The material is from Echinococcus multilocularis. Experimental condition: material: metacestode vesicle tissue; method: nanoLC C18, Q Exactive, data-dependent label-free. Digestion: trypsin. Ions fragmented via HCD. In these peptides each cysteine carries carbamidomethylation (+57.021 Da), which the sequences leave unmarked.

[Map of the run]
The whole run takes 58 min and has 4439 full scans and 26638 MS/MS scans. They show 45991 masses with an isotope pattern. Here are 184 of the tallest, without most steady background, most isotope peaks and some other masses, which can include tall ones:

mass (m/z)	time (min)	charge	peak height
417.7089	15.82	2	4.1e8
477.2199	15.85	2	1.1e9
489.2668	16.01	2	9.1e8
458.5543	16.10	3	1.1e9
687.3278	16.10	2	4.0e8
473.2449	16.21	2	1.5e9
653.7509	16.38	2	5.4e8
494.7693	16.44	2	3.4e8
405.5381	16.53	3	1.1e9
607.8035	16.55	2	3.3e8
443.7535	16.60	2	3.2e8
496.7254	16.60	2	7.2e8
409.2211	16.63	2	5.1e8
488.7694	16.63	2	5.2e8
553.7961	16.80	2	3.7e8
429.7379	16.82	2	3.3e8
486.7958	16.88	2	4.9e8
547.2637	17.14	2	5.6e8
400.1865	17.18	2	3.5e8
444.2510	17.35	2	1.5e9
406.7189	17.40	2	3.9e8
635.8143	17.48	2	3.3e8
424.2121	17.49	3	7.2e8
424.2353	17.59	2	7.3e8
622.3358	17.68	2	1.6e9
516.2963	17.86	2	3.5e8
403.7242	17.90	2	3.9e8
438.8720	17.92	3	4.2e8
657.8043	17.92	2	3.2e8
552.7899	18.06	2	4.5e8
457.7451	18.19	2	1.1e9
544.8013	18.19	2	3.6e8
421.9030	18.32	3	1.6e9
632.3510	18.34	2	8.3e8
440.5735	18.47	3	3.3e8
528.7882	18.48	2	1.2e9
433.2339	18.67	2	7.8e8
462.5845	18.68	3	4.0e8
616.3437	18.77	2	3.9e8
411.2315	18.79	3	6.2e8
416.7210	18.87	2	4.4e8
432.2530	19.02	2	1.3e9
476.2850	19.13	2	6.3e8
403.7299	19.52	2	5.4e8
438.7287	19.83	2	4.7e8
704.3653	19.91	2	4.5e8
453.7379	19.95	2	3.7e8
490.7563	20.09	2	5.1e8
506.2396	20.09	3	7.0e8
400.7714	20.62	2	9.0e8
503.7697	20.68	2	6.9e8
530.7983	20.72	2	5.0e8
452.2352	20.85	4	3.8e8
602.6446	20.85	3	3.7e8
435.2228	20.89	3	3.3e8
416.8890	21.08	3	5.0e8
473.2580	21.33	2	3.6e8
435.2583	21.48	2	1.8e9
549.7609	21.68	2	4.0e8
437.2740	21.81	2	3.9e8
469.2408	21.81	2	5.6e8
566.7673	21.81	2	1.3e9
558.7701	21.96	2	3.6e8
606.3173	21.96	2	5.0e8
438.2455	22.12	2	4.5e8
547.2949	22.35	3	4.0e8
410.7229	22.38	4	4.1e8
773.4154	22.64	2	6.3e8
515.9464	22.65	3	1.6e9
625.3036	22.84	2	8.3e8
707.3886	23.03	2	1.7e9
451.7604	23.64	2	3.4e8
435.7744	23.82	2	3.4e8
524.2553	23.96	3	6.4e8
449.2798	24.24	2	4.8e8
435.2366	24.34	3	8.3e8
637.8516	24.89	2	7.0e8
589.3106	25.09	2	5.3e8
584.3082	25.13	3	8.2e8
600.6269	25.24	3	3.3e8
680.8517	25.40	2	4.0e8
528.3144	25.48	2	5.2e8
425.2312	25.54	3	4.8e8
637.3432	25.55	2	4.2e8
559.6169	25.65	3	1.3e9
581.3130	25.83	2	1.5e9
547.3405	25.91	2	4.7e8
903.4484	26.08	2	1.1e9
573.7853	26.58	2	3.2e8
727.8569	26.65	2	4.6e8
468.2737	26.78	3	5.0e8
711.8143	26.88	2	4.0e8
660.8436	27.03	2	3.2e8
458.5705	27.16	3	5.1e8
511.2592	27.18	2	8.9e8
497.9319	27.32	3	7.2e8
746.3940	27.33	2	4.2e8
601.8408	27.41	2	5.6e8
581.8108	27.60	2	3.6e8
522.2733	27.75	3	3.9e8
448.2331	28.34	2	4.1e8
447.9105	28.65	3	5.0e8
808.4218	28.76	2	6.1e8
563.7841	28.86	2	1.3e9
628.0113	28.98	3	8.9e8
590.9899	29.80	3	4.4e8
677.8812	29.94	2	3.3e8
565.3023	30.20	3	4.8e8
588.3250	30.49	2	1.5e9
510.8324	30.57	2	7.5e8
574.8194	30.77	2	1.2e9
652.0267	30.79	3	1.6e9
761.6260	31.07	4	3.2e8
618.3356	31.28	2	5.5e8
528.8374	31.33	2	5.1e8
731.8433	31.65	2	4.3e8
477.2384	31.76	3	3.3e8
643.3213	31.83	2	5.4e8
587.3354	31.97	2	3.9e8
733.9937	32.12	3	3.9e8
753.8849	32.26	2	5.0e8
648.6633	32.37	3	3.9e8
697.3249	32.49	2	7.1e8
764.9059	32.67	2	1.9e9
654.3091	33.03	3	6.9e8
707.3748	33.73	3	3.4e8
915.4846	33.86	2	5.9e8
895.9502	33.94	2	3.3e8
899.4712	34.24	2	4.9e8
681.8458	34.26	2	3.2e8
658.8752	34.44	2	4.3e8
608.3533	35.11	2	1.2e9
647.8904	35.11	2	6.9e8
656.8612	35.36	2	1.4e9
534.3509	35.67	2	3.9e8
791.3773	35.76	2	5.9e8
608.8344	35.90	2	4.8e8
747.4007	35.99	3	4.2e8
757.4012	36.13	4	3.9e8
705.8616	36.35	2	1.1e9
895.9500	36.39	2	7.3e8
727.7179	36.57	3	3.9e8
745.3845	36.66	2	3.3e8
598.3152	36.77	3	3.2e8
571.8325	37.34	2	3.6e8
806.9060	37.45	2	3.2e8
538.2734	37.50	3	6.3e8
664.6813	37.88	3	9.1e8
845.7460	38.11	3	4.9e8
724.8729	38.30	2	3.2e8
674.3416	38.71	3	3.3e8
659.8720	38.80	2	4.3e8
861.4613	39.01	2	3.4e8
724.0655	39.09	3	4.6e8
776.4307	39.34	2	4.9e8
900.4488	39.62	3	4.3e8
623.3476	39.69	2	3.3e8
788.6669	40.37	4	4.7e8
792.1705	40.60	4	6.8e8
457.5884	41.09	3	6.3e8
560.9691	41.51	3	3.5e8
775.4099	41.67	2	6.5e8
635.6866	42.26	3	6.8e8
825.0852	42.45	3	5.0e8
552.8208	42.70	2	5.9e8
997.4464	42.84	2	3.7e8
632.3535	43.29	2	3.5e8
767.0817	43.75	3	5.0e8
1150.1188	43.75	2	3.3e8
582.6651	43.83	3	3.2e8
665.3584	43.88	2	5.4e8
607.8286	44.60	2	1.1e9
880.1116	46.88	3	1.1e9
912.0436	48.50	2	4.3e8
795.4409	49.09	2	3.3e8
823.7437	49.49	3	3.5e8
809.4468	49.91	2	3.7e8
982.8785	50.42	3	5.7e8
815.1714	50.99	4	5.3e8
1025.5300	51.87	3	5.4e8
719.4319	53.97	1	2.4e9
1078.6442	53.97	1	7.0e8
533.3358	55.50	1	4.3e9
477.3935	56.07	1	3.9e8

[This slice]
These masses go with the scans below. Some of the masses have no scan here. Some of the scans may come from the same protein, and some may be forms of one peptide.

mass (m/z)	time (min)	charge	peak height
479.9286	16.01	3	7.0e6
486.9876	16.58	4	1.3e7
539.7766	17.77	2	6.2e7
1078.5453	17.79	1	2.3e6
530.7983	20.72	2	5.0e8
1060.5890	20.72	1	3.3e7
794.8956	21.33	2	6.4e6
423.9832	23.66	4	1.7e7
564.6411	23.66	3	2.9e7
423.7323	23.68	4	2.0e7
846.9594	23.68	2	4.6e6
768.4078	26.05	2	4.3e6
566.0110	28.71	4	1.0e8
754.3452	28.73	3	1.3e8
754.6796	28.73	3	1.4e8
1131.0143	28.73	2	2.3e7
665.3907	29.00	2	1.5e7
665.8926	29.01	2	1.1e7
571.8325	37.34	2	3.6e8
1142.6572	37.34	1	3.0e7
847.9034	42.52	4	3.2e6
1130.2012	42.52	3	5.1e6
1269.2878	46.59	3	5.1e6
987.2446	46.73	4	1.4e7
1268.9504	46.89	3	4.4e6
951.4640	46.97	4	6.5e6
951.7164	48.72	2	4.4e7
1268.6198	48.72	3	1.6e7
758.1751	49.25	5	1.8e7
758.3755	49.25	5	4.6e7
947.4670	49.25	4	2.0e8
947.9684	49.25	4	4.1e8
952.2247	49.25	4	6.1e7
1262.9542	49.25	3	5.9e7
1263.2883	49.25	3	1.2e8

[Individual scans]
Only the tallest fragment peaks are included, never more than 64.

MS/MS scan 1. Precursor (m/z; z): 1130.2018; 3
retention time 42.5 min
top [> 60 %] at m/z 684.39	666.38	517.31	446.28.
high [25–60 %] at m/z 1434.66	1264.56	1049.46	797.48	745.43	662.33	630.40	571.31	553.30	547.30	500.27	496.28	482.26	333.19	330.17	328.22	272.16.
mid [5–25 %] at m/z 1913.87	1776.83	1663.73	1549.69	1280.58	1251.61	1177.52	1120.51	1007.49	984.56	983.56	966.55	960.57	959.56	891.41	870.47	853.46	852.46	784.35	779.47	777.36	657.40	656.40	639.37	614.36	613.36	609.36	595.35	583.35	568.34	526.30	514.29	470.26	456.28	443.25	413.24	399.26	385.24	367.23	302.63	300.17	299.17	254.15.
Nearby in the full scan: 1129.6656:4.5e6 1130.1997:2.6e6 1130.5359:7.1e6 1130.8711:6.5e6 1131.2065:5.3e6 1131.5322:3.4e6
Top hit: TLLANTNTPMAFAEHLNDGLSGAGTNDDQLMR, 0.99
Protein: Annexin (EmuJ_000041200, A0A087VWP5)
Annotated peaks: 328.22 = b3, 547.30 = y4, 1434.66 = y14, 1049.46 = y9, 1264.56 = y12, 662.33 = y5, 496.28 = b5-NH3, 1177.52 = y11, 1663.73 = y16, 1280.58 = y24^2, 299.17 = internal-LAN, 1120.51 = y10, 614.36 = b6, 891.41 = y7, 777.36 = y6, 1913.87 = y18, 1549.69 = y15, 1776.83 = y17, 399.26 = b4

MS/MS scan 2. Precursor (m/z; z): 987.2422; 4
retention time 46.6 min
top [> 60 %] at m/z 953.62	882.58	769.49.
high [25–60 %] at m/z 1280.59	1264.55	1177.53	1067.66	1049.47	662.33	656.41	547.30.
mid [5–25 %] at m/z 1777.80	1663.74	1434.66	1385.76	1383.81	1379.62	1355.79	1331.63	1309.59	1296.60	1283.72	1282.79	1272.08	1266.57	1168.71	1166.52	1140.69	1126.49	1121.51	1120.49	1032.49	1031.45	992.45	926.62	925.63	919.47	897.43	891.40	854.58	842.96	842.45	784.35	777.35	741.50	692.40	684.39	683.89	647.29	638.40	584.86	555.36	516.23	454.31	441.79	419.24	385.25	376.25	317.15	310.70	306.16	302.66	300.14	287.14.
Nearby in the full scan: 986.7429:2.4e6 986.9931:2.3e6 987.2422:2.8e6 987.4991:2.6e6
Top hit: RALLTTLLANTNTPMAFAEHLNDGLSGAGTNDDQLMR isolated at M+3, 0.95
Protein: Annexin (EmuJ_000041200, A0A087VWP5)
Annotated peaks: 769.49 = b7, 882.58 = b8, 953.62 = b9, 1049.47 = y9, 656.41 = b6, 547.30 = y4, 1264.55 = y12, 1177.53 = y11, 662.33 = y5, 1067.66 = b10, 1280.59 = y24^2, 891.40 = y7, 638.40 = b6-H2O, 1434.66 = y14, 741.50 = a7, 777.35 = y6, 376.25 = b7-H2O^2, 1383.81 = b13, 854.58 = a8, 925.63 = a9, 385.25 = b7^2, 306.16 = y2, 992.45 = y8, 584.86 = b11^2, 1272.08 = y24-NH3^2, 1120.49 = y10, 1663.74 = y16, 1168.71 = b11, 454.31 = b4, 441.79 = b8^2, 300.14 = internal-PMA, 1166.52 = y22^2, 555.36 = b5, 317.15 = internal-TNT, 419.24 = y3, 287.14 = internal-ANT, 692.40 = b13^2, 516.23 = y9-H2O^2, 1031.45 = y9-H2O, 684.39 = b13-NH3^2 isotope, 1379.62 = y26-NH3^2, 683.89 = b13-NH3^2

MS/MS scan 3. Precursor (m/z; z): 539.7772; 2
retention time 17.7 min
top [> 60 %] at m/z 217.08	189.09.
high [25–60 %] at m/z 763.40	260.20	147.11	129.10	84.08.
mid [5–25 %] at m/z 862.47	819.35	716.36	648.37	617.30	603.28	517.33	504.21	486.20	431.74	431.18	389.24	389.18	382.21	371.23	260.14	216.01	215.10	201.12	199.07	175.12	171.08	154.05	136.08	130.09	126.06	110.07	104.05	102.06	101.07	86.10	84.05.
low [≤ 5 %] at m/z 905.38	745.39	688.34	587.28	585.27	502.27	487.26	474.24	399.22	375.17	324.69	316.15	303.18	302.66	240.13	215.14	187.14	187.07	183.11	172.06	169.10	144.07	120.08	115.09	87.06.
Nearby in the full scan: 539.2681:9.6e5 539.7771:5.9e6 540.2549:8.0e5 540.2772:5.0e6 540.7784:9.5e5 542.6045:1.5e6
Top hit: SEVDMKEIK, 0.99
Protein: Annexin (EmuJ_000041200, A0A087VWP5)
Annotated peaks: 217.08 = b2, 189.09 = a2, 129.10 = y1-H2O, 147.11 = y1, 763.40 = y6, 84.08 = immonium K-NH3, 260.20 = y2, 862.47 = y7, 86.10 = immonium L/I, 130.09 = y1-NH3, 648.37 = y5, 371.23 = y3-H2O, 504.21 = internal-DMKE, 431.74 = y7^2, 260.14 = internal-MK, 517.33 = y4, 389.24 = y3, 104.05 = immonium M, 84.05 = immonium E-H2O, 819.35 = b7, 382.21 = y6^2, 215.10 = internal-VD, 102.06 = immonium E, 389.18 = internal-MKE, 431.18 = b4, 199.07 = b2-H2O, 324.69 = y5^2, 502.27 = internal-MKEI, 474.24 = internal-VDMK, 375.17 = internal-DMK, 316.15 = b3, 745.39 = y6-H2O

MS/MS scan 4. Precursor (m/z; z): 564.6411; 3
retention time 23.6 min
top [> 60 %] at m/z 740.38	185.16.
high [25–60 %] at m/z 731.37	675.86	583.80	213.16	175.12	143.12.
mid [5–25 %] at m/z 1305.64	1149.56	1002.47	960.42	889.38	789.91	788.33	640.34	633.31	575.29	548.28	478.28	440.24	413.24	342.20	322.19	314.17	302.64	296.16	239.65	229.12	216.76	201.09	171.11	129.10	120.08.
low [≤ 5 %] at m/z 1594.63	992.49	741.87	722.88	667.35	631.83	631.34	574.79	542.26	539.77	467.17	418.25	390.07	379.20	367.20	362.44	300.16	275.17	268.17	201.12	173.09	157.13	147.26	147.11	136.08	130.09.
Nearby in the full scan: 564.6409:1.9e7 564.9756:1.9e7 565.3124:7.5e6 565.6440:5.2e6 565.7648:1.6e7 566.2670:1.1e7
Top hit: LVEAIASETKGDFRR, 0.99
Protein: Annexin (EmuJ_000041200, A0A087VWP5)
Annotated peaks: 740.38 = y13^2, 185.16 = a2, 675.86 = y12^2, 583.80 = y10^2, 175.12 = y1, 213.16 = b2, 731.37 = y13-H2O^2, 640.34 = y11^2, 478.28 = y3, 789.91 = y14^2, 548.28 = y9^2, 201.09 = internal-EA, 342.20 = b3, 440.24 = y7^2, 575.29 = y10-NH3^2, 120.08 = immonium F, 239.65 = y3^2, 229.12 = internal-VE, 1149.56 = y10-NH3, 413.24 = b4, 314.17 = internal-EAI, 633.31 = y5-NH3, 296.16 = internal-EAI-H2O, 539.77 = y9-NH3^2, 300.16 = internal-VEA, 574.79 = y10-H2O^2, 173.09 = internal-EA-CO, 667.35 = y12-NH3^2, 201.12 = internal-VE-CO, 631.83 = y11-NH3^2, 631.34 = y11-H2O^2

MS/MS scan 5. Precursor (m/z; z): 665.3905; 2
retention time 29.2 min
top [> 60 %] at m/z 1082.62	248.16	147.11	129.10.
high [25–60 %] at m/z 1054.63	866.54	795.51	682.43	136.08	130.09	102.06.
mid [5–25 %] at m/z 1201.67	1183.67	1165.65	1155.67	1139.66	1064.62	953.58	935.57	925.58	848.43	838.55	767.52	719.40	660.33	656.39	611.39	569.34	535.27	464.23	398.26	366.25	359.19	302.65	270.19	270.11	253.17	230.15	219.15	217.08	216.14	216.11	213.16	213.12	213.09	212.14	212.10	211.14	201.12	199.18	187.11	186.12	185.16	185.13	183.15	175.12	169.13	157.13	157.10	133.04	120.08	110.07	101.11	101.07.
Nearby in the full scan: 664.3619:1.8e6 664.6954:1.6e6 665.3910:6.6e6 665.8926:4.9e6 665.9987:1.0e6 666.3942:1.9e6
Top hit: LRLVEAIASETK, 0.99
Protein: Annexin (EmuJ_000041200, A0A087VWP5)
Annotated peaks: 248.16 = y2, 129.10 = y1-H2O, 1082.62 = b10, 147.11 = y1, 795.51 = b7, 682.43 = b6, 130.09 = y1-NH3, 866.54 = b8, 1054.63 = a10, 102.06 = immonium E, 230.15 = y2-H2O, 464.23 = y4, 253.17 = b2-NH3, 953.58 = b9, 535.27 = y5, 838.55 = a8, 611.39 = b5, 767.52 = a7, 185.16 = internal-LV-CO, 935.57 = b9-H2O, 656.39 = prec-H2O^2, 359.19 = y3-H2O, 1155.67 = a11, 270.19 = b2, 1183.67 = b11, 213.16 = internal-LV, 157.13 = internal-AI-CO, 185.13 = internal-AI, 719.40 = y7, 217.08 = internal-SE, 398.26 = b7^2, 366.25 = b3-NH3, 925.58 = a9, 101.11 = immonium K, 1165.65 = b11-H2O, 1064.62 = b10-H2O, 848.43 = y8

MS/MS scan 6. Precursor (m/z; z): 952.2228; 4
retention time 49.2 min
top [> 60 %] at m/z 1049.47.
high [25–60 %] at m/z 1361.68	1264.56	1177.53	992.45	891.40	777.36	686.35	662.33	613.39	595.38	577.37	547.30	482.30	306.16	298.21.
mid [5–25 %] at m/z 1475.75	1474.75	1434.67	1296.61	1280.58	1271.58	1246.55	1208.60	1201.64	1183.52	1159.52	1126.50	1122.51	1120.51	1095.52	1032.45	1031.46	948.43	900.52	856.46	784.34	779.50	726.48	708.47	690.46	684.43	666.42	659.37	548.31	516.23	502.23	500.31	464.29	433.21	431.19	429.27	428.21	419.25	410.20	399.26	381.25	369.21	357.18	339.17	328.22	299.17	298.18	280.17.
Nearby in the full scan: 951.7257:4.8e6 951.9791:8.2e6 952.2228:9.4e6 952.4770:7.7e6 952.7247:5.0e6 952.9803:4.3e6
Top hit: ALLTTLLANTNTPM[Oxidation]AFAEHLNDGLSGAGTNDDQLMR isolated at M+3, 0.80
Protein: Annexin (EmuJ_000041200, A0A087VWP5), if the peptide is right
Annotated peaks: 1049.47 = y9, 891.40 = y7, 547.30 = y4, 662.33 = y5, 482.30 = b5-H2O, 595.38 = b6-H2O, 777.36 = y6, 1264.56 = y12, 992.45 = y8, 1177.53 = y11, 613.39 = b6, 306.16 = y2, 298.21 = b3, 399.26 = b4, 500.31 = b5, 381.25 = b4-H2O, 1120.51 = y10, 419.25 = y3, 1031.46 = y9-H2O, 1032.45 = y9-NH3, 516.23 = y9-H2O^2, 708.47 = b7-H2O, 1246.55 = y12-H2O, 726.48 = b7, 1434.67 = y14, 357.18 = internal-DQL, 299.17 = internal-LAN, 328.22 = internal-LLT, 1159.52 = y11-H2O, 431.19 = internal-NTNT, 1122.51 = y21-NH3^2, 429.27 = internal-LLTT, 779.50 = b8-H2O, 948.43 = y18-H2O^2

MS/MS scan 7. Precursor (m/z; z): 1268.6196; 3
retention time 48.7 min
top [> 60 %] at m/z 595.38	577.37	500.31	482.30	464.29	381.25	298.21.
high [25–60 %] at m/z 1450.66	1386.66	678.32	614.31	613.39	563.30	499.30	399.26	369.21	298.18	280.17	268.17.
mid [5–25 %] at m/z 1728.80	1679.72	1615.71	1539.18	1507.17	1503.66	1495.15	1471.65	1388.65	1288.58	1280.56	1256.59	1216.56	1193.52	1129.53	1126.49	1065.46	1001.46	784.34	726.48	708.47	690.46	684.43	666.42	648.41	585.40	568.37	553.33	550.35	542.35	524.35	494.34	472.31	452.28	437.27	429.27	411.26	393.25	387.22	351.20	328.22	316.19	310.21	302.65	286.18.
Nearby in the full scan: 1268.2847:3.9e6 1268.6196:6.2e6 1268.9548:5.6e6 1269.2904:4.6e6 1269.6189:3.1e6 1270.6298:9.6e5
Top hit: ALLTTLLANTNTPMAFAEHLNDGLSGAGTNDDQLM[Oxidation]R isolated at M+1, 0.90
Protein: Annexin (EmuJ_000041200, A0A087VWP5)
Annotated peaks: 482.30 = b5-H2O, 595.38 = b6-H2O, 381.25 = b4-H2O, 500.31 = b5, 298.21 = b3, 298.18 = internal-LTT-H2O, 613.39 = b6, 499.30 = y4-CH4SO, 1386.66 = y14-CH4SO, 399.26 = b4, 563.30 = y4, 678.32 = y5, 1450.66 = y14, 1001.46 = y9-CH4SO, 310.21 = internal-LLT-H2O, 1280.56 = y12, 1065.46 = y9, 1216.56 = y12-CH4SO, 708.47 = b7-H2O, 328.22 = internal-LLT, 316.19 = internal-LTT, 1288.58 = y24^2, 585.40 = a6, 429.27 = internal-LLTT, 726.48 = b7, 1193.52 = y11, 472.31 = a5, 1679.72 = y16, 1495.15 = y28-NH3^2, 1503.66 = y28^2, 1539.18 = y29^2

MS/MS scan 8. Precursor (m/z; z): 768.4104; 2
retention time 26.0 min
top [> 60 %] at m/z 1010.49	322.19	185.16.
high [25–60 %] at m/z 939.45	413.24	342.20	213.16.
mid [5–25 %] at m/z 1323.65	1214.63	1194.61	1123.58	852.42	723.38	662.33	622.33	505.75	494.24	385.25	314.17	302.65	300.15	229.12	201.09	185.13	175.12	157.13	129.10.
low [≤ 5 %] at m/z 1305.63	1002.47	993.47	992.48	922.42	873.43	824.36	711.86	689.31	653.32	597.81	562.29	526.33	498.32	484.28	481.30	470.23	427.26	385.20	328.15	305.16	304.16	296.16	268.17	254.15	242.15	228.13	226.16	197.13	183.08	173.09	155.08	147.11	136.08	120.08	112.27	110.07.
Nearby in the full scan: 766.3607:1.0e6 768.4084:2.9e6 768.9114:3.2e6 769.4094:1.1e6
Compared with scan 4, this peptide measures about 156.10 Da lighter. Recurring here: scan 4's b2, b3, b4 and y1. Shifted by that mass, divided by the ion's charge: that scan's y3 to 322.19 (y2 here), y9^2 to 470.23 (y8^2 here), y10^2 to 505.75 (y9^2 here), y11^2 to 562.29 (y10^2 here), y12^2 to 597.81 (y11^2 here).
Top hit: LVEAIASETKGDFR, 0.99
Protein: Annexin (EmuJ_000041200, A0A087VWP5)
Annotated peaks: 322.19 = y2, 1010.49 = y9, 185.16 = a2, 213.16 = b2, 939.45 = y8, 413.24 = b4, 342.20 = b3, 1123.58 = y10, 1323.65 = y12, 1194.61 = y11, 723.38 = y6, 300.15 = internal-VEA, 201.09 = internal-EA, 314.17 = internal-EAI, 175.12 = y1, 852.42 = y7, 662.33 = y12^2, 494.24 = y4, 229.12 = internal-VE, 1214.63 = b12, 185.13 = internal-AI, 622.33 = y5, 157.13 = internal-AI-CO, 505.75 = y9^2, 562.29 = y10^2, 296.16 = internal-EAI-H2O, 526.33 = b5, 597.81 = y11^2, 470.23 = y8^2, 992.48 = y9-H2O, 1305.63 = y12-H2O, 653.32 = y12-H2O^2, 120.08 = immonium F, 711.86 = y13^2, 173.09 = internal-EA-CO, 305.16 = y2-NH3, 183.08 = internal-EA-H2O, 922.42 = y8-NH3

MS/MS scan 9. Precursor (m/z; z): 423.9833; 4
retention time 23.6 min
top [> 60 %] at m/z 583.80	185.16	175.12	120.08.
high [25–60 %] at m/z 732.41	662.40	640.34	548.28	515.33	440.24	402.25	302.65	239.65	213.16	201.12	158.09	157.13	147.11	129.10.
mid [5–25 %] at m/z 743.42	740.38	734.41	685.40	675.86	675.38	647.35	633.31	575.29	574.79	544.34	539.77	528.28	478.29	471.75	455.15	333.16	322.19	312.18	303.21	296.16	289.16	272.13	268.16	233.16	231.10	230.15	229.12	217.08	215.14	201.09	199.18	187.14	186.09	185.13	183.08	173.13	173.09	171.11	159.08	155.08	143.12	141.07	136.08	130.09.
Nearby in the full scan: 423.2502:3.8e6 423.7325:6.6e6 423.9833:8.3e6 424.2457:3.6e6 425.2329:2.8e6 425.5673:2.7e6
Top hit: LVEAIASETKGDFRR isolated at M+1, 0.99
Protein: Annexin (EmuJ_000041200, A0A087VWP5)
Annotated peaks: 185.16 = a2, 583.80 = y10^2, 175.12 = y1, 120.08 = immonium F, 239.65 = y3^2, 158.09 = y1-NH3, 548.28 = y9^2, 440.24 = y7^2, 157.13 = internal-AI-CO, 201.12 = internal-VE-CO, 640.34 = y11^2, 213.16 = b2, 173.09 = internal-EA-CO, 675.86 = y12^2, 201.09 = internal-EA, 478.29 = y3, 141.07 = internal-AS-H2O, 575.29 = y10-NH3^2, 633.31 = y5-NH3, 229.12 = internal-VE, 183.08 = internal-EA-H2O, 574.79 = y10-H2O^2, 185.13 = internal-AI, 231.10 = internal-ET, 740.38 = y13^2, 217.08 = internal-SE, 539.77 = y9-NH3^2, 230.15 = internal-TK, 159.08 = internal-AS

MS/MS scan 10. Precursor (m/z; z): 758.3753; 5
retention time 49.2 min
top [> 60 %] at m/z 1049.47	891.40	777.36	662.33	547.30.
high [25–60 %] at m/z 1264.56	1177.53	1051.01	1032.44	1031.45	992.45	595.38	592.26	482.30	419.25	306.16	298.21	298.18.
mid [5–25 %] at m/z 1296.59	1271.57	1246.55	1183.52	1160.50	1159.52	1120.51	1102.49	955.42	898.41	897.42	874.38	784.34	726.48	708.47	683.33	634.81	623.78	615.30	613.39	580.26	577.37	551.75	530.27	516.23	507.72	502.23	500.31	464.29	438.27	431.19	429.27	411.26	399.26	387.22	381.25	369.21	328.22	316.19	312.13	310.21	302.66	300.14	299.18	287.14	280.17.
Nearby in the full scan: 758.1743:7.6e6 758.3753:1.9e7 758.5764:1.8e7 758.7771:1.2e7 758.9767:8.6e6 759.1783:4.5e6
Top hit: ALLTTLLANTNTPMAFAEHLNDGLSGAGTNDDQLMR isolated at M+1, 0.80
Protein: Annexin (EmuJ_000041200, A0A087VWP5), if the peptide is right
Annotated peaks: 891.40 = y7, 1049.47 = y9, 777.36 = y6, 662.33 = y5, 547.30 = y4, 306.16 = y2, 1032.44 = y9-NH3, 1031.45 = y9-H2O, 298.18 = internal-LTT-H2O, 298.21 = b3, 992.45 = y8, 595.38 = b6-H2O, 482.30 = b5-H2O, 419.25 = y3, 1264.56 = y12, 1177.53 = y11, 516.23 = y9-H2O^2, 613.39 = b6, 1246.55 = y12-H2O, 874.38 = y7-NH3, 399.26 = b4, 500.31 = b5, 1159.52 = y11-H2O, 1160.50 = y11-NH3, 381.25 = b4-H2O, 316.19 = internal-LTT, 429.27 = internal-LLTT, 300.14 = internal-PMA, 580.26 = y11-H2O^2, 1120.51 = y10, 708.47 = b7-H2O, 431.19 = internal-NTNT, 328.22 = internal-LLT, 551.75 = y10-H2O^2, 530.27 = y4-NH3, 1271.57 = y24-H2O^2, 726.48 = b7, 287.14 = internal-ANT, 310.21 = internal-LLT-H2O, 1102.49 = y10-H2O, 623.78 = y12-H2O^2

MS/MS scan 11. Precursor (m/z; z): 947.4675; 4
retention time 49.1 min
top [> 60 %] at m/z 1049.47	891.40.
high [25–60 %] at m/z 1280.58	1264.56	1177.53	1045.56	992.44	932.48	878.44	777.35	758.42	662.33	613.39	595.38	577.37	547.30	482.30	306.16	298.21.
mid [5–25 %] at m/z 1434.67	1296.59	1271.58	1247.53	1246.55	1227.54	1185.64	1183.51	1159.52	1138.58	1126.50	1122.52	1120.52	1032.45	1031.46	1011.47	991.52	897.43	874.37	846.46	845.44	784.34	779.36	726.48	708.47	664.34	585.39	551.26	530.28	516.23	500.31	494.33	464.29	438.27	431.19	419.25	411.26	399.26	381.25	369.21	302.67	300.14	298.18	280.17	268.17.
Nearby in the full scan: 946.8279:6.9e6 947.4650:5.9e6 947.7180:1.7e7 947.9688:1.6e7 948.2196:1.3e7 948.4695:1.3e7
Compared with scan 1, the neutral mass is about 398.26 Da heavier. Recurring here: scan 1's y6, y7, y9, y10, y11, y12, y14 and y24^2. Shifted by that mass: scan 1's b3 to 726.48 (b7 here).
Top hit: ALLTTLLANTNTPMAFAEHLNDGLSGAGTNDDQLMR, 0.99
Protein: Annexin (EmuJ_000041200, A0A087VWP5)
Annotated peaks: 1049.47 = y9, 891.40 = y7, 547.30 = y4, 662.33 = y5, 777.35 = y6, 482.30 = b5-H2O, 1264.56 = y12, 1177.53 = y11, 992.44 = y8, 595.38 = b6-H2O, 306.16 = y2, 613.39 = b6, 1280.58 = y24^2, 298.21 = b3, 1120.52 = y10, 500.31 = b5, 381.25 = b4-H2O, 419.25 = y3, 399.26 = b4, 1271.58 = y24-H2O^2, 726.48 = b7, 1032.45 = y9-NH3, 516.23 = y9-H2O^2, 708.47 = b7-H2O, 1031.46 = y9-H2O, 1246.55 = y12-H2O, 1434.67 = y14, 874.37 = y7-NH3, 431.19 = internal-NTNT, 1159.52 = y11-H2O, 300.14 = internal-PMA, 1247.53 = y12-NH3, 1122.52 = y21-NH3^2, 585.39 = a6, 530.28 = y4-NH3

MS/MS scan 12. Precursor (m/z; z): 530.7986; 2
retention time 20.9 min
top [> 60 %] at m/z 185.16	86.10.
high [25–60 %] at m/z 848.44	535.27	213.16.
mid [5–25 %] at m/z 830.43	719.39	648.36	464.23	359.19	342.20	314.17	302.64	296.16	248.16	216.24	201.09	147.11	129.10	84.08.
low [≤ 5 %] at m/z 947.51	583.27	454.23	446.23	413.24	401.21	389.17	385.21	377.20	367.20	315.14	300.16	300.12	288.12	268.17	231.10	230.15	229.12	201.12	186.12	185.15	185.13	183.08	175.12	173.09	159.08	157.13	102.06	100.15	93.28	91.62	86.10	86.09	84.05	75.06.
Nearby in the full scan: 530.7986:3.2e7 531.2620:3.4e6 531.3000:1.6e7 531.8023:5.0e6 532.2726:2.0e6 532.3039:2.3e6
Relative to scan 5, this peptide measures about 269.18 Da lighter. The peaks in common include that scan's y1, y2, y4, y5, y7 and y8. Moved by the same mass: that scan's b5 to 342.20 (b3 here), b6 to 413.24 (b4 here).
Top hit: LVEAIASETK, 0.99
Protein: Annexin (EmuJ_000041200, A0A087VWP5)
Annotated peaks: 185.16 = a2, 86.10 = immonium L/I, 213.16 = b2, 848.44 = y8, 535.27 = y5, 248.16 = y2, 464.23 = y4, 719.39 = y7, 648.36 = y6, 129.10 = y1-H2O, 201.09 = internal-EA, 314.17 = internal-EAI, 342.20 = b3, 830.43 = y8-H2O, 359.19 = y3-H2O, 296.16 = internal-EAI-H2O, 84.08 = immonium K-NH3, 147.11 = y1, 446.23 = y4-H2O, 229.12 = internal-VE, 377.20 = y3, 300.16 = internal-VEA, 102.06 = immonium E, 201.12 = internal-VE-CO, 230.15 = y2-H2O, 413.24 = b4, 947.51 = y9, 185.13 = internal-AI, 389.17 = internal-ASET, 173.09 = internal-EA-CO, 385.21 = internal-EAIA, 157.13 = internal-AI-CO, 84.05 = immonium E-H2O, 183.08 = internal-EA-H2O, 159.08 = internal-AS, 288.12 = internal-ASE, 231.10 = internal-ET

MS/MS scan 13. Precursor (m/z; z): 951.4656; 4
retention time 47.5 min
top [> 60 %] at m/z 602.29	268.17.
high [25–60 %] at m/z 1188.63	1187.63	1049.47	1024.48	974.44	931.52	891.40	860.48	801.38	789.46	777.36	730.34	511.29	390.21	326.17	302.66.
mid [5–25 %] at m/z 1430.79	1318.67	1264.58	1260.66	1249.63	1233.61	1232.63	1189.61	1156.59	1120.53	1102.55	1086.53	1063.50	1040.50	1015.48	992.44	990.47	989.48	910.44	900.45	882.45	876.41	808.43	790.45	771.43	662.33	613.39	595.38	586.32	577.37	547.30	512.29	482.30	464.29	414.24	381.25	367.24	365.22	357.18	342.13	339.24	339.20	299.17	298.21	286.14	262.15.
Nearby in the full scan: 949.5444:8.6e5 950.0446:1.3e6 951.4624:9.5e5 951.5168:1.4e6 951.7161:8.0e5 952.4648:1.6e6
Relative to scan 11, this peptide measures about 15.99 Da heavier. The peaks in common include that scan's b3, y4, y5, y6, y7, y8 and y9.
Top hit: ALLTTLLANTNTPM[Oxidation]AFAEHLNDGLSGAGTNDDQLMR, 0.60
Protein: Annexin (EmuJ_000041200, A0A087VWP5), if the peptide is right
Annotated peaks: 1049.47 = y9, 891.40 = y7, 974.44 = y8-H2O, 777.36 = y6, 662.33 = y5, 547.30 = y4, 992.44 = y8, 595.38 = b6-H2O, 381.25 = b4-H2O, 482.30 = b5-H2O, 298.21 = b3

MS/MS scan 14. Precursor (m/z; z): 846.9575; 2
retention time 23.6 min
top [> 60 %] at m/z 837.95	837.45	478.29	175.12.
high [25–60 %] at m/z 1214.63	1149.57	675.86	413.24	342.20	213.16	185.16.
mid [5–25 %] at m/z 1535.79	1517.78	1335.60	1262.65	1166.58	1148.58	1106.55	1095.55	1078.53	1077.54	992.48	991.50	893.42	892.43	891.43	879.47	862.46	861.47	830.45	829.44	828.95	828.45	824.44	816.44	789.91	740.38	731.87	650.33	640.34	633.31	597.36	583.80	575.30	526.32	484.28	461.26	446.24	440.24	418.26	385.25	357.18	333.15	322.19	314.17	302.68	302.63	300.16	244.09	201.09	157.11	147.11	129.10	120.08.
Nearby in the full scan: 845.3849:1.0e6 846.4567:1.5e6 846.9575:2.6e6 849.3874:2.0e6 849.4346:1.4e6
Top hit: LVEAIASETKGDFRR isolated at M+1, 0.99
Protein: Annexin (EmuJ_000041200, A0A087VWP5)
Annotated peaks: 175.12 = y1, 837.95 = prec-NH3^2, 837.45 = prec-H2O^2, 478.29 = y3, 213.16 = b2, 185.16 = a2, 413.24 = b4, 342.20 = b3, 675.86 = y12^2, 1214.63 = b12, 1149.57 = y10-NH3, 1517.78 = b14, 740.38 = y13^2, 1078.53 = y9-NH3, 1166.58 = y10, 314.17 = internal-EAI, 1148.58 = y10-H2O, 300.16 = internal-VEA, 201.09 = internal-EA, 789.91 = y14^2, 461.26 = y3-NH3, 862.46 = y7-NH3, 1077.54 = y9-H2O, 583.80 = y10^2, 731.87 = y13-NH3^2, 526.32 = b5, 440.24 = y7^2, 157.11 = y1-H2O, 385.25 = a4, 1095.55 = y9, 650.33 = y5, 879.47 = y7, 1262.65 = y11-NH3, 633.31 = y5-NH3, 991.50 = y8-NH3, 640.34 = y11^2, 120.08 = immonium F, 597.36 = b6, 861.47 = y7-H2O

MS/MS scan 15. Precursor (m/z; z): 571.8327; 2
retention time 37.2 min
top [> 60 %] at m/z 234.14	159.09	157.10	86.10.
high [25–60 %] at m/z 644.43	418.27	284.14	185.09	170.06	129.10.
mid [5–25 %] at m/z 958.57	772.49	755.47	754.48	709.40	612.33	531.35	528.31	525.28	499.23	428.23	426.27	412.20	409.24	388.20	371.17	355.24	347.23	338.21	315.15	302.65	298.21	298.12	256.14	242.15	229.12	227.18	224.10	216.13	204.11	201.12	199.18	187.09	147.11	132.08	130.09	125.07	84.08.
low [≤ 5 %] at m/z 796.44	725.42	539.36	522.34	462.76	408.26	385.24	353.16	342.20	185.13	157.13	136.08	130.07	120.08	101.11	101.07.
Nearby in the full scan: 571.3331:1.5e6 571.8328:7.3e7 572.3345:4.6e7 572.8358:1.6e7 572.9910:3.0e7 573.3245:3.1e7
Top hit: SPWQLIAISK, 0.99
Protein: Annexin (EmuJ_000041200, A0A087VWP5)
Annotated peaks: 159.09 = immonium W, 157.10 = a2, 234.14 = y2, 86.10 = immonium L/I, 185.09 = b2, 644.43 = y6, 418.27 = y4, 129.10 = y1-H2O, 284.14 = internal-PW, 147.11 = y1, 755.47 = y7-NH3, 958.57 = y8, 256.14 = internal-PW-CO, 84.08 = immonium K-NH3, 298.21 = internal-LIA, 531.35 = y5, 772.49 = y7, 130.09 = y1-NH3, 412.20 = internal-PWQ, 347.23 = y3, 199.18 = internal-LI-CO, 315.15 = internal-WQ, 371.17 = b3, 426.27 = internal-QLIA, 216.13 = y2-H2O, 528.31 = y9^2, 227.18 = internal-LI, 525.28 = internal-PWQL, 499.23 = b4, 242.15 = internal-QL, 201.12 = internal-IS, 754.48 = y7-H2O, 355.24 = internal-QLI, 709.40 = internal-PWQLIA, 101.07 = immonium Q, 157.13 = internal-IA-CO, 385.24 = internal-IAIS, 185.13 = internal-IA, 796.44 = b7, 353.16 = b3-H2O, 101.11 = immonium K

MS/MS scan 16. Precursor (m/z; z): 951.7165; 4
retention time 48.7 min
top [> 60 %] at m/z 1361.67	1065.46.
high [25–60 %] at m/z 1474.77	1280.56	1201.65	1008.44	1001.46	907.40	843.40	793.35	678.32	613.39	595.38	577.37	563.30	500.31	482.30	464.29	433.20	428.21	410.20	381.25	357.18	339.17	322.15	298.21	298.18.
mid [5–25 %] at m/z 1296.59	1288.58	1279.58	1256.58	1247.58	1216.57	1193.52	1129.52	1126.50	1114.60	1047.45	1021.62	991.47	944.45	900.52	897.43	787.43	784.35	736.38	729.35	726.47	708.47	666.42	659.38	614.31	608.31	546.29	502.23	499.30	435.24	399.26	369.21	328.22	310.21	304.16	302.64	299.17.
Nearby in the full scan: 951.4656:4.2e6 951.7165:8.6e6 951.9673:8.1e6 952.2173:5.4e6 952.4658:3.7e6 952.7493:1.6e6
Top hit: ALLTTLLANTNTPMAFAEHLNDGLSGAGTNDDQLM[Oxidation]R isolated at M+1, 0.85
Protein: Annexin (EmuJ_000041200, A0A087VWP5)
Annotated peaks: 1065.46 = y9, 1001.46 = y9-CH4SO, 907.40 = y7, 482.30 = b5-H2O, 595.38 = b6-H2O, 793.35 = y6, 678.32 = y5, 1280.56 = y12, 298.21 = b3, 613.39 = b6, 500.31 = b5, 843.40 = y7-CH4SO, 563.30 = y4, 322.15 = y2, 381.25 = b4-H2O, 1008.44 = y8, 357.18 = internal-DQL, 399.26 = b4, 499.30 = y4-CH4SO, 299.17 = internal-LAN, 944.45 = y8-CH4SO, 729.35 = y6-CH4SO, 435.24 = y3, 1129.52 = y11-CH4SO, 1288.58 = y24^2, 1193.52 = y11, 1279.58 = y24-H2O^2, 1047.45 = y9-H2O, 726.47 = b7, 708.47 = b7-H2O, 310.21 = internal-LLT-H2O, 328.22 = internal-LLT, 1256.58 = y24-CH4SO^2

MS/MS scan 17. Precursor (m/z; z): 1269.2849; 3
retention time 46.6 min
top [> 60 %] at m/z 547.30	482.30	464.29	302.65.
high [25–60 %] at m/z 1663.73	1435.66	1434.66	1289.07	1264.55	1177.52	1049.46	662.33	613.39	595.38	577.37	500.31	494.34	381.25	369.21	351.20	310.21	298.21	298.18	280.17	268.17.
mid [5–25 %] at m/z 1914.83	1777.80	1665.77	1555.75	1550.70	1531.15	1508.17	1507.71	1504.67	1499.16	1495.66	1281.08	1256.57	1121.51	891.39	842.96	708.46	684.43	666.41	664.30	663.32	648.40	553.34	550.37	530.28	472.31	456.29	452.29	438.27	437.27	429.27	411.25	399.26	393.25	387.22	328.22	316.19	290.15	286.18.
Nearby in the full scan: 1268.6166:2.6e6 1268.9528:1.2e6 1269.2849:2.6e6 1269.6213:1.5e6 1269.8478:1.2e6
Top hit: ALLTTLLANTNTPM[Oxidation]AFAEHLN[Deamidated]DGLSGAGTNDDQLMR isolated at M+2, 0.70 / ALLTTLLANTNTPM[Oxidation]AFAEHLNDGLSGAGTNDDQLMR isolated at M+3, 0.10
Protein: Annexin (EmuJ_000041200, A0A087VWP5), if the peptide is right
Annotated peaks for the first candidate: 482.30 = b5-H2O, 547.30 = y4, 595.38 = b6-H2O, 298.21 = b3, 1435.66 = y14 isotope, 298.18 = internal-LTT-H2O, 381.25 = b4-H2O, 500.31 = b5, 1434.66 = y14, 613.39 = b6, 1264.55 = y12, 662.33 = y5, 1049.46 = y9, 1289.07 = y24^2, 1177.52 = y11, 310.21 = internal-LLT-H2O, 399.26 = b4, 316.19 = internal-LTT, 328.22 = internal-LLT, 1495.66 = y28-NH3^2, 1914.83 = y18, 530.28 = y4-NH3, 429.27 = internal-LLTT, 1531.15 = y29-NH3^2, 708.46 = b7-H2O, 290.15 = internal-AFA, 1777.80 = y17, 472.31 = a5, 891.39 = y7

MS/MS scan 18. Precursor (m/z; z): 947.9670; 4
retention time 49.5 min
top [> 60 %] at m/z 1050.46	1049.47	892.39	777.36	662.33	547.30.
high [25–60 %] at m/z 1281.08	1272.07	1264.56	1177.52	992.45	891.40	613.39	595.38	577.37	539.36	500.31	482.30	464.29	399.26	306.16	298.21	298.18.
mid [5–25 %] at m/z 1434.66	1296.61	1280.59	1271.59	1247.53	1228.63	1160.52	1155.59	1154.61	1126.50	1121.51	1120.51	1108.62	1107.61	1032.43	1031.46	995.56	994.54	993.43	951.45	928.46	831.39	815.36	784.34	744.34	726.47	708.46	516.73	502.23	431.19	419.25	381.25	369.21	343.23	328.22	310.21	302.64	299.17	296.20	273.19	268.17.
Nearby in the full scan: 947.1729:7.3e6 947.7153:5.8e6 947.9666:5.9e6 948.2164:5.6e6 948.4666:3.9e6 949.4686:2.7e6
Top hit: ALLTTLLANTNTPMAFAEHLNDGLSGAGTNDDQLMR isolated at M+2, 0.75 / ALLTTLLANTNTPMAFAEHLN[Deamidated]DGLSGAGTNDDQLMR isolated at M+1, 0.10 / ALLTTLLANTN[Deamidated]TPMAFAEHLNDGLSGAGTNDDQLMR isolated at M+1, 0.05 / ALLTTLLAN[Deamidated]TNTPMAFAEHLNDGLSGAGTNDDQLMR isolated at M+1, 0.05
Protein: Annexin (EmuJ_000041200, A0A087VWP5)
Annotated peaks for the first candidate: 1049.47 = y9, 662.33 = y5, 547.30 = y4, 777.36 = y6, 891.40 = y7, 482.30 = b5-H2O, 595.38 = b6-H2O, 613.39 = b6, 298.21 = b3, 1272.07 = y24-NH3^2, 306.16 = y2, 992.45 = y8, 1177.52 = y11, 1264.56 = y12, 500.31 = b5, 399.26 = b4, 1280.59 = y24^2, 1032.43 = y9-NH3, 381.25 = b4-H2O, 419.25 = y3, 1121.51 = y10 isotope, 1031.46 = y9-H2O, 310.21 = internal-LLT-H2O, 1160.52 = y11-NH3, 1120.51 = y10, 299.17 = internal-LAN, 1271.59 = y24-H2O^2, 328.22 = internal-LLT, 1434.66 = y14, 431.19 = internal-NTNT, 708.46 = b7-H2O, 726.47 = b7, 1108.62 = b11-H2O, 1247.53 = y12-NH3, 516.73 = y9-NH3^2

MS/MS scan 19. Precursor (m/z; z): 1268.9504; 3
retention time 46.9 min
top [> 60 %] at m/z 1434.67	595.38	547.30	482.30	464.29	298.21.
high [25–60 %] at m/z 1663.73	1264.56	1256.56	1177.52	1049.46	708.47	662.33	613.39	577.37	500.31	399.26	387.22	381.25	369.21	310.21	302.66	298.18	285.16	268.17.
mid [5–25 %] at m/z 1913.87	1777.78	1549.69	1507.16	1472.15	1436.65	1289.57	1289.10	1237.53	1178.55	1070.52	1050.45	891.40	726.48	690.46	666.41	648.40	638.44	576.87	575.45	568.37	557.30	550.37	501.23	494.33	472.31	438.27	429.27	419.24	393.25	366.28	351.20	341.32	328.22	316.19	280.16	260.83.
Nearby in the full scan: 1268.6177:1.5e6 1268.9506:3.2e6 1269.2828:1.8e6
Top hit: ALLTTLLANTNTPM[Oxidation]AFAEHLNDGLSGAGTNDDQLMR isolated at M+2, 0.50 / ALLTTLLANTN[Deamidated]TPM[Oxidation]AFAEHLNDGLSGAGTNDDQLMR isolated at M+1, 0.20 / ALLTTLLAN[Deamidated]TNTPM[Oxidation]AFAEHLNDGLSGAGTNDDQLMR isolated at M+1, 0.15
Protein: Annexin (EmuJ_000041200, A0A087VWP5)
Annotated peaks for the first candidate: 482.30 = b5-H2O, 1434.67 = y14, 547.30 = y4, 595.38 = b6-H2O, 298.21 = b3, 500.31 = b5, 662.33 = y5, 381.25 = b4-H2O, 1264.56 = y12, 1177.52 = y11, 613.39 = b6, 298.18 = internal-LTT-H2O, 399.26 = b4, 1663.73 = y16, 708.47 = b7-H2O, 1049.46 = y9, 310.21 = internal-LLT-H2O, 1913.87 = y18, 328.22 = internal-LLT, 316.19 = internal-LTT, 429.27 = internal-LLTT, 472.31 = a5, 1549.69 = y15, 891.40 = y7, 419.24 = y3, 726.48 = b7

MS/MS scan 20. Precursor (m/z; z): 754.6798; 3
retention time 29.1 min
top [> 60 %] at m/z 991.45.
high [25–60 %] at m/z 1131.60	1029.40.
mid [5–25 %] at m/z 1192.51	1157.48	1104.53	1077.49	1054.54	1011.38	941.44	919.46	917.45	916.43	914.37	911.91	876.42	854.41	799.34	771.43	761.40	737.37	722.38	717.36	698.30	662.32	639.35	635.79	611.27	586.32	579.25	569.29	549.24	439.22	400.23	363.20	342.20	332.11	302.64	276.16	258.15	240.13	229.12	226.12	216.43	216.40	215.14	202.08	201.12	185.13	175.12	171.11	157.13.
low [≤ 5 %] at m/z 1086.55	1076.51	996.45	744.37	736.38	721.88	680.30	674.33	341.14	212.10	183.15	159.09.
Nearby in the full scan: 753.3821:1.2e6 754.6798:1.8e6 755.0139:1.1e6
Top hit: YNRDLVDDIKDDTSGDYEK isolated at M+1, 0.99
Protein: Annexin (EmuJ_000041200, A0A087VWP5)
Annotated peaks: 991.45 = b8, 1029.40 = y9, 876.42 = b7, 1104.53 = b9, 579.25 = y10^2, 439.22 = y3, 761.40 = b6, 229.12 = internal-DL, 258.15 = y2-H2O, 799.34 = y7, 914.37 = y8, 201.12 = internal-DL-CO, 1157.48 = y10, 698.30 = y6, 911.91 = b16^2, 1011.38 = y9-H2O, 276.16 = y2, 662.32 = b5, 635.79 = y11^2, 549.24 = b4, 332.11 = internal-DDT, 611.27 = y5, 744.37 = b6-NH3, 674.33 = b11^2, 341.14 = y6-NH3^2

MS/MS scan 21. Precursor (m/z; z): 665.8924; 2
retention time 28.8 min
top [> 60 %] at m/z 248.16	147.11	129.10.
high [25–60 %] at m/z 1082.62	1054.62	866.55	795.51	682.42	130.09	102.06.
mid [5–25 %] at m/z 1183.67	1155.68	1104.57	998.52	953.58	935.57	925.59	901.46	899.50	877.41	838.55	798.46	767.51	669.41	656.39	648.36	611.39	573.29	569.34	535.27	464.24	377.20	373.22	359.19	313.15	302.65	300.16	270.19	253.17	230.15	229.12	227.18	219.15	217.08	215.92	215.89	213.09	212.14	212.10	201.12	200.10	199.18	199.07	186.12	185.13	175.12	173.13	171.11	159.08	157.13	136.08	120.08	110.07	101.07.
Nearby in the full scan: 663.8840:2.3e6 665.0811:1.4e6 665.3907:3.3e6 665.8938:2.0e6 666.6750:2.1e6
Top hit: LRLVEAIASETK isolated at M+1, 0.99
Protein: Annexin (EmuJ_000041200, A0A087VWP5)
Annotated peaks: 129.10 = y1-H2O, 248.16 = y2, 147.11 = y1, 1082.62 = b10, 130.09 = y1-NH3, 682.42 = b6, 795.51 = b7, 1054.62 = a10, 102.06 = immonium E, 866.55 = b8, 230.15 = y2-H2O, 253.17 = b2-NH3, 464.24 = y4, 953.58 = b9, 611.39 = b5, 359.19 = y3-H2O, 535.27 = y5, 201.12 = internal-VE-CO, 935.57 = b9-H2O, 767.51 = a7, 217.08 = internal-SE, 656.39 = prec-H2O^2, 838.55 = a8, 1155.68 = a11, 1183.67 = b11, 300.16 = internal-VEA, 229.12 = internal-VE, 925.59 = a9, 270.19 = b2, 199.07 = internal-SE-H2O, 159.08 = internal-AS, 648.36 = y6, 185.13 = internal-AI, 157.13 = internal-AI-CO, 377.20 = y3

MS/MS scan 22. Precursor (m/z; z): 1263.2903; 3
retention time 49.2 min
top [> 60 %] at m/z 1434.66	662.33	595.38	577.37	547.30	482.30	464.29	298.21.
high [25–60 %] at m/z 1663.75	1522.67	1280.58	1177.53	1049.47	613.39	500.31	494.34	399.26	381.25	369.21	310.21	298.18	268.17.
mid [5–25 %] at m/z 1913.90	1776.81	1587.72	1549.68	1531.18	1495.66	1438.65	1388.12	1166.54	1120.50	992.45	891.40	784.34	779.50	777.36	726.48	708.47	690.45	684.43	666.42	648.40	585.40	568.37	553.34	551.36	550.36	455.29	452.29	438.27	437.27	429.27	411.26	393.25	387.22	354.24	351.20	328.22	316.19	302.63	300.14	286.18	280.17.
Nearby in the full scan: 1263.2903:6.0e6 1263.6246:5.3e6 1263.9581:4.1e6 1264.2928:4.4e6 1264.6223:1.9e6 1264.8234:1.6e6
Top hit: ALLTTLLANTNTPMAFAEHLNDGLSGAGTNDDQLMR isolated at M+1, 0.99
Protein: Annexin (EmuJ_000041200, A0A087VWP5)
Annotated peaks: 482.30 = b5-H2O, 1434.66 = y14, 595.38 = b6-H2O, 547.30 = y4, 298.21 = b3, 662.33 = y5, 613.39 = b6, 381.25 = b4-H2O, 500.31 = b5, 298.18 = internal-LTT-H2O, 1280.58 = y24^2, 1049.47 = y9, 399.26 = b4, 1177.53 = y11, 1663.75 = y16, 310.21 = internal-LLT-H2O, 1522.67 = y29-NH3^2, 708.47 = b7-H2O, 1913.90 = y18, 328.22 = internal-LLT, 1776.81 = y17, 1531.18 = y29^2, 726.48 = b7, 1495.66 = y28^2, 316.19 = internal-LTT, 1549.68 = y15, 429.27 = internal-LLTT, 1120.50 = y10, 1587.72 = y30^2, 585.40 = a6, 1388.12 = y26^2, 779.50 = b8-H2O, 1438.65 = y27^2, 300.14 = internal-PMA, 777.36 = y6, 891.40 = y7, 992.45 = y8, 1166.54 = y22^2

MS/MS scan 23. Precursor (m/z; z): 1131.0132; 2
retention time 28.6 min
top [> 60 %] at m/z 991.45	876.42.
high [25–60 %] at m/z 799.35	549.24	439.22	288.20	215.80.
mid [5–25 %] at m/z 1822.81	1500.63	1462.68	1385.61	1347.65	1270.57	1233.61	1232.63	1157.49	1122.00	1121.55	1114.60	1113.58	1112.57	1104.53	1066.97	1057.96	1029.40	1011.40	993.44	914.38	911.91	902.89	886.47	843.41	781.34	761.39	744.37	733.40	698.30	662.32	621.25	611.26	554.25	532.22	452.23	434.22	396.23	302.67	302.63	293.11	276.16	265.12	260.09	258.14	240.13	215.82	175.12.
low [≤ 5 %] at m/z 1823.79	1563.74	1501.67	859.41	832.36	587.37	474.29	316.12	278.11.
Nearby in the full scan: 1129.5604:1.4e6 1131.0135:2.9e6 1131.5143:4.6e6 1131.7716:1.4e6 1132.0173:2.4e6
Top hit: YNRDLVDDIKDDTSGDYEK, 0.99
Protein: Annexin (EmuJ_000041200, A0A087VWP5)
Annotated peaks: 991.45 = b8, 876.42 = b7, 439.22 = y3, 799.35 = y7, 549.24 = b4, 1104.53 = b9, 761.39 = b6, 1270.57 = y11, 1462.68 = b12, 1347.65 = b11, 1122.00 = prec-H2O^2, 611.26 = y5, 1232.63 = b10, 258.14 = y2-H2O, 698.30 = y6, 914.38 = y8, 662.32 = b5, 1029.40 = y9, 1157.49 = y10, 911.91 = b16^2, 434.22 = b3, 1057.96 = b18^2, 1822.81 = b16, 1385.61 = y12, 993.44 = b17^2, 276.16 = y2, 733.40 = a6, 532.22 = b4-NH3, 260.09 = internal-SGD, 554.25 = y4, 293.11 = internal-YE, 902.89 = b16-H2O^2, 265.12 = internal-YE-CO, 1011.40 = y9-H2O, 781.34 = y7-H2O, 744.37 = b6-NH3, 1500.63 = y13, 1563.74 = b13, 859.41 = b7-NH3, 278.11 = b2

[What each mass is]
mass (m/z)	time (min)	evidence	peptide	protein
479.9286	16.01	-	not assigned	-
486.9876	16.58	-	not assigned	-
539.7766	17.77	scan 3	SEVDMKEIK	Annexin (A0A087VWP5)
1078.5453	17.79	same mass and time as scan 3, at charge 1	SEVDMKEIK	Annexin (A0A087VWP5)
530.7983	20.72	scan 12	LVEAIASETK	Annexin (A0A087VWP5)
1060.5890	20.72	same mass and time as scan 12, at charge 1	LVEAIASETK	Annexin (A0A087VWP5)
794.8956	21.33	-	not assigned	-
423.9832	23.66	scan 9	LVEAIASETKGDFRR isolated at M+1	Annexin (A0A087VWP5)
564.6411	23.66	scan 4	LVEAIASETKGDFRR	Annexin (A0A087VWP5)
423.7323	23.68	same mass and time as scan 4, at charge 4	LVEAIASETKGDFRR	Annexin (A0A087VWP5)
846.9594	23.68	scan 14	LVEAIASETKGDFRR isolated at M+1	Annexin (A0A087VWP5)
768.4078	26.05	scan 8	LVEAIASETKGDFR	Annexin (A0A087VWP5)
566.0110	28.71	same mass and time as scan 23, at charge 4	YNRDLVDDIKDDTSGDYEK	Annexin (A0A087VWP5)
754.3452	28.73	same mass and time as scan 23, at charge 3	YNRDLVDDIKDDTSGDYEK	Annexin (A0A087VWP5)
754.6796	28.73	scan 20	YNRDLVDDIKDDTSGDYEK isolated at M+1	Annexin (A0A087VWP5)
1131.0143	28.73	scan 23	YNRDLVDDIKDDTSGDYEK	Annexin (A0A087VWP5)
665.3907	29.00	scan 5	LRLVEAIASETK	Annexin (A0A087VWP5)
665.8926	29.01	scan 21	LRLVEAIASETK isolated at M+1	Annexin (A0A087VWP5)
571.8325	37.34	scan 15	SPWQLIAISK	Annexin (A0A087VWP5)
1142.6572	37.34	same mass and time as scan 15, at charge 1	SPWQLIAISK	Annexin (A0A087VWP5)
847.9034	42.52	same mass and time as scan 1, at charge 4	TLLANTNTPMAFAEHLNDGLSGAGTNDDQLMR	Annexin (A0A087VWP5)
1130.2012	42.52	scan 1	TLLANTNTPMAFAEHLNDGLSGAGTNDDQLMR	Annexin (A0A087VWP5)
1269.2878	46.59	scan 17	ALLTTLLANTNTPM[Oxidation]AFAEHLN[Deamidated]DGLSGAGTNDDQLMR isolated at M+2 (uncertain)	Annexin (A0A087VWP5), if the peptide is right
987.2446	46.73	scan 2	RALLTTLLANTNTPMAFAEHLNDGLSGAGTNDDQLMR isolated at M+3	Annexin (A0A087VWP5)
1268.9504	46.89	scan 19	ALLTTLLANTNTPM[Oxidation]AFAEHLNDGLSGAGTNDDQLMR isolated at M+2 (uncertain)	Annexin (A0A087VWP5)
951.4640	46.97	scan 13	ALLTTLLANTNTPM[Oxidation]AFAEHLNDGLSGAGTNDDQLMR (uncertain)	Annexin (A0A087VWP5), if the peptide is right
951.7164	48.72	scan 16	ALLTTLLANTNTPMAFAEHLNDGLSGAGTNDDQLM[Oxidation]R isolated at M+1	Annexin (A0A087VWP5)
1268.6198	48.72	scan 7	ALLTTLLANTNTPMAFAEHLNDGLSGAGTNDDQLM[Oxidation]R isolated at M+1	Annexin (A0A087VWP5)
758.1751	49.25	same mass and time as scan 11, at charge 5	ALLTTLLANTNTPMAFAEHLNDGLSGAGTNDDQLMR	Annexin (A0A087VWP5)
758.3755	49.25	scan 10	ALLTTLLANTNTPMAFAEHLNDGLSGAGTNDDQLMR isolated at M+1 (uncertain)	Annexin (A0A087VWP5), if the peptide is right
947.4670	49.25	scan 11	ALLTTLLANTNTPMAFAEHLNDGLSGAGTNDDQLMR	Annexin (A0A087VWP5)
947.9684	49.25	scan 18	ALLTTLLANTNTPMAFAEHLNDGLSGAGTNDDQLMR isolated at M+2 (uncertain)	Annexin (A0A087VWP5)
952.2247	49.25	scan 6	ALLTTLLANTNTPM[Oxidation]AFAEHLNDGLSGAGTNDDQLMR isolated at M+3 (uncertain)	Annexin (A0A087VWP5), if the peptide is right
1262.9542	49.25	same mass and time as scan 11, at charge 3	ALLTTLLANTNTPMAFAEHLNDGLSGAGTNDDQLMR	Annexin (A0A087VWP5)
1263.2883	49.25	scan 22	ALLTTLLANTNTPMAFAEHLNDGLSGAGTNDDQLMR isolated at M+1	Annexin (A0A087VWP5)

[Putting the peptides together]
- Scans 1, 2, 3, 4, 5, 7, 8, 9, 11, 12, 14, 15, 16, 18, 19, 20, 21, 22 and 23: 10 peptides of Annexin (EmuJ_000041200, A0A087VWP5). These scans cover residues 231-240, 248-300, 306-314 and 321-339 of its 348 residues. Scans 6, 10, 13 and 17 may belong here too.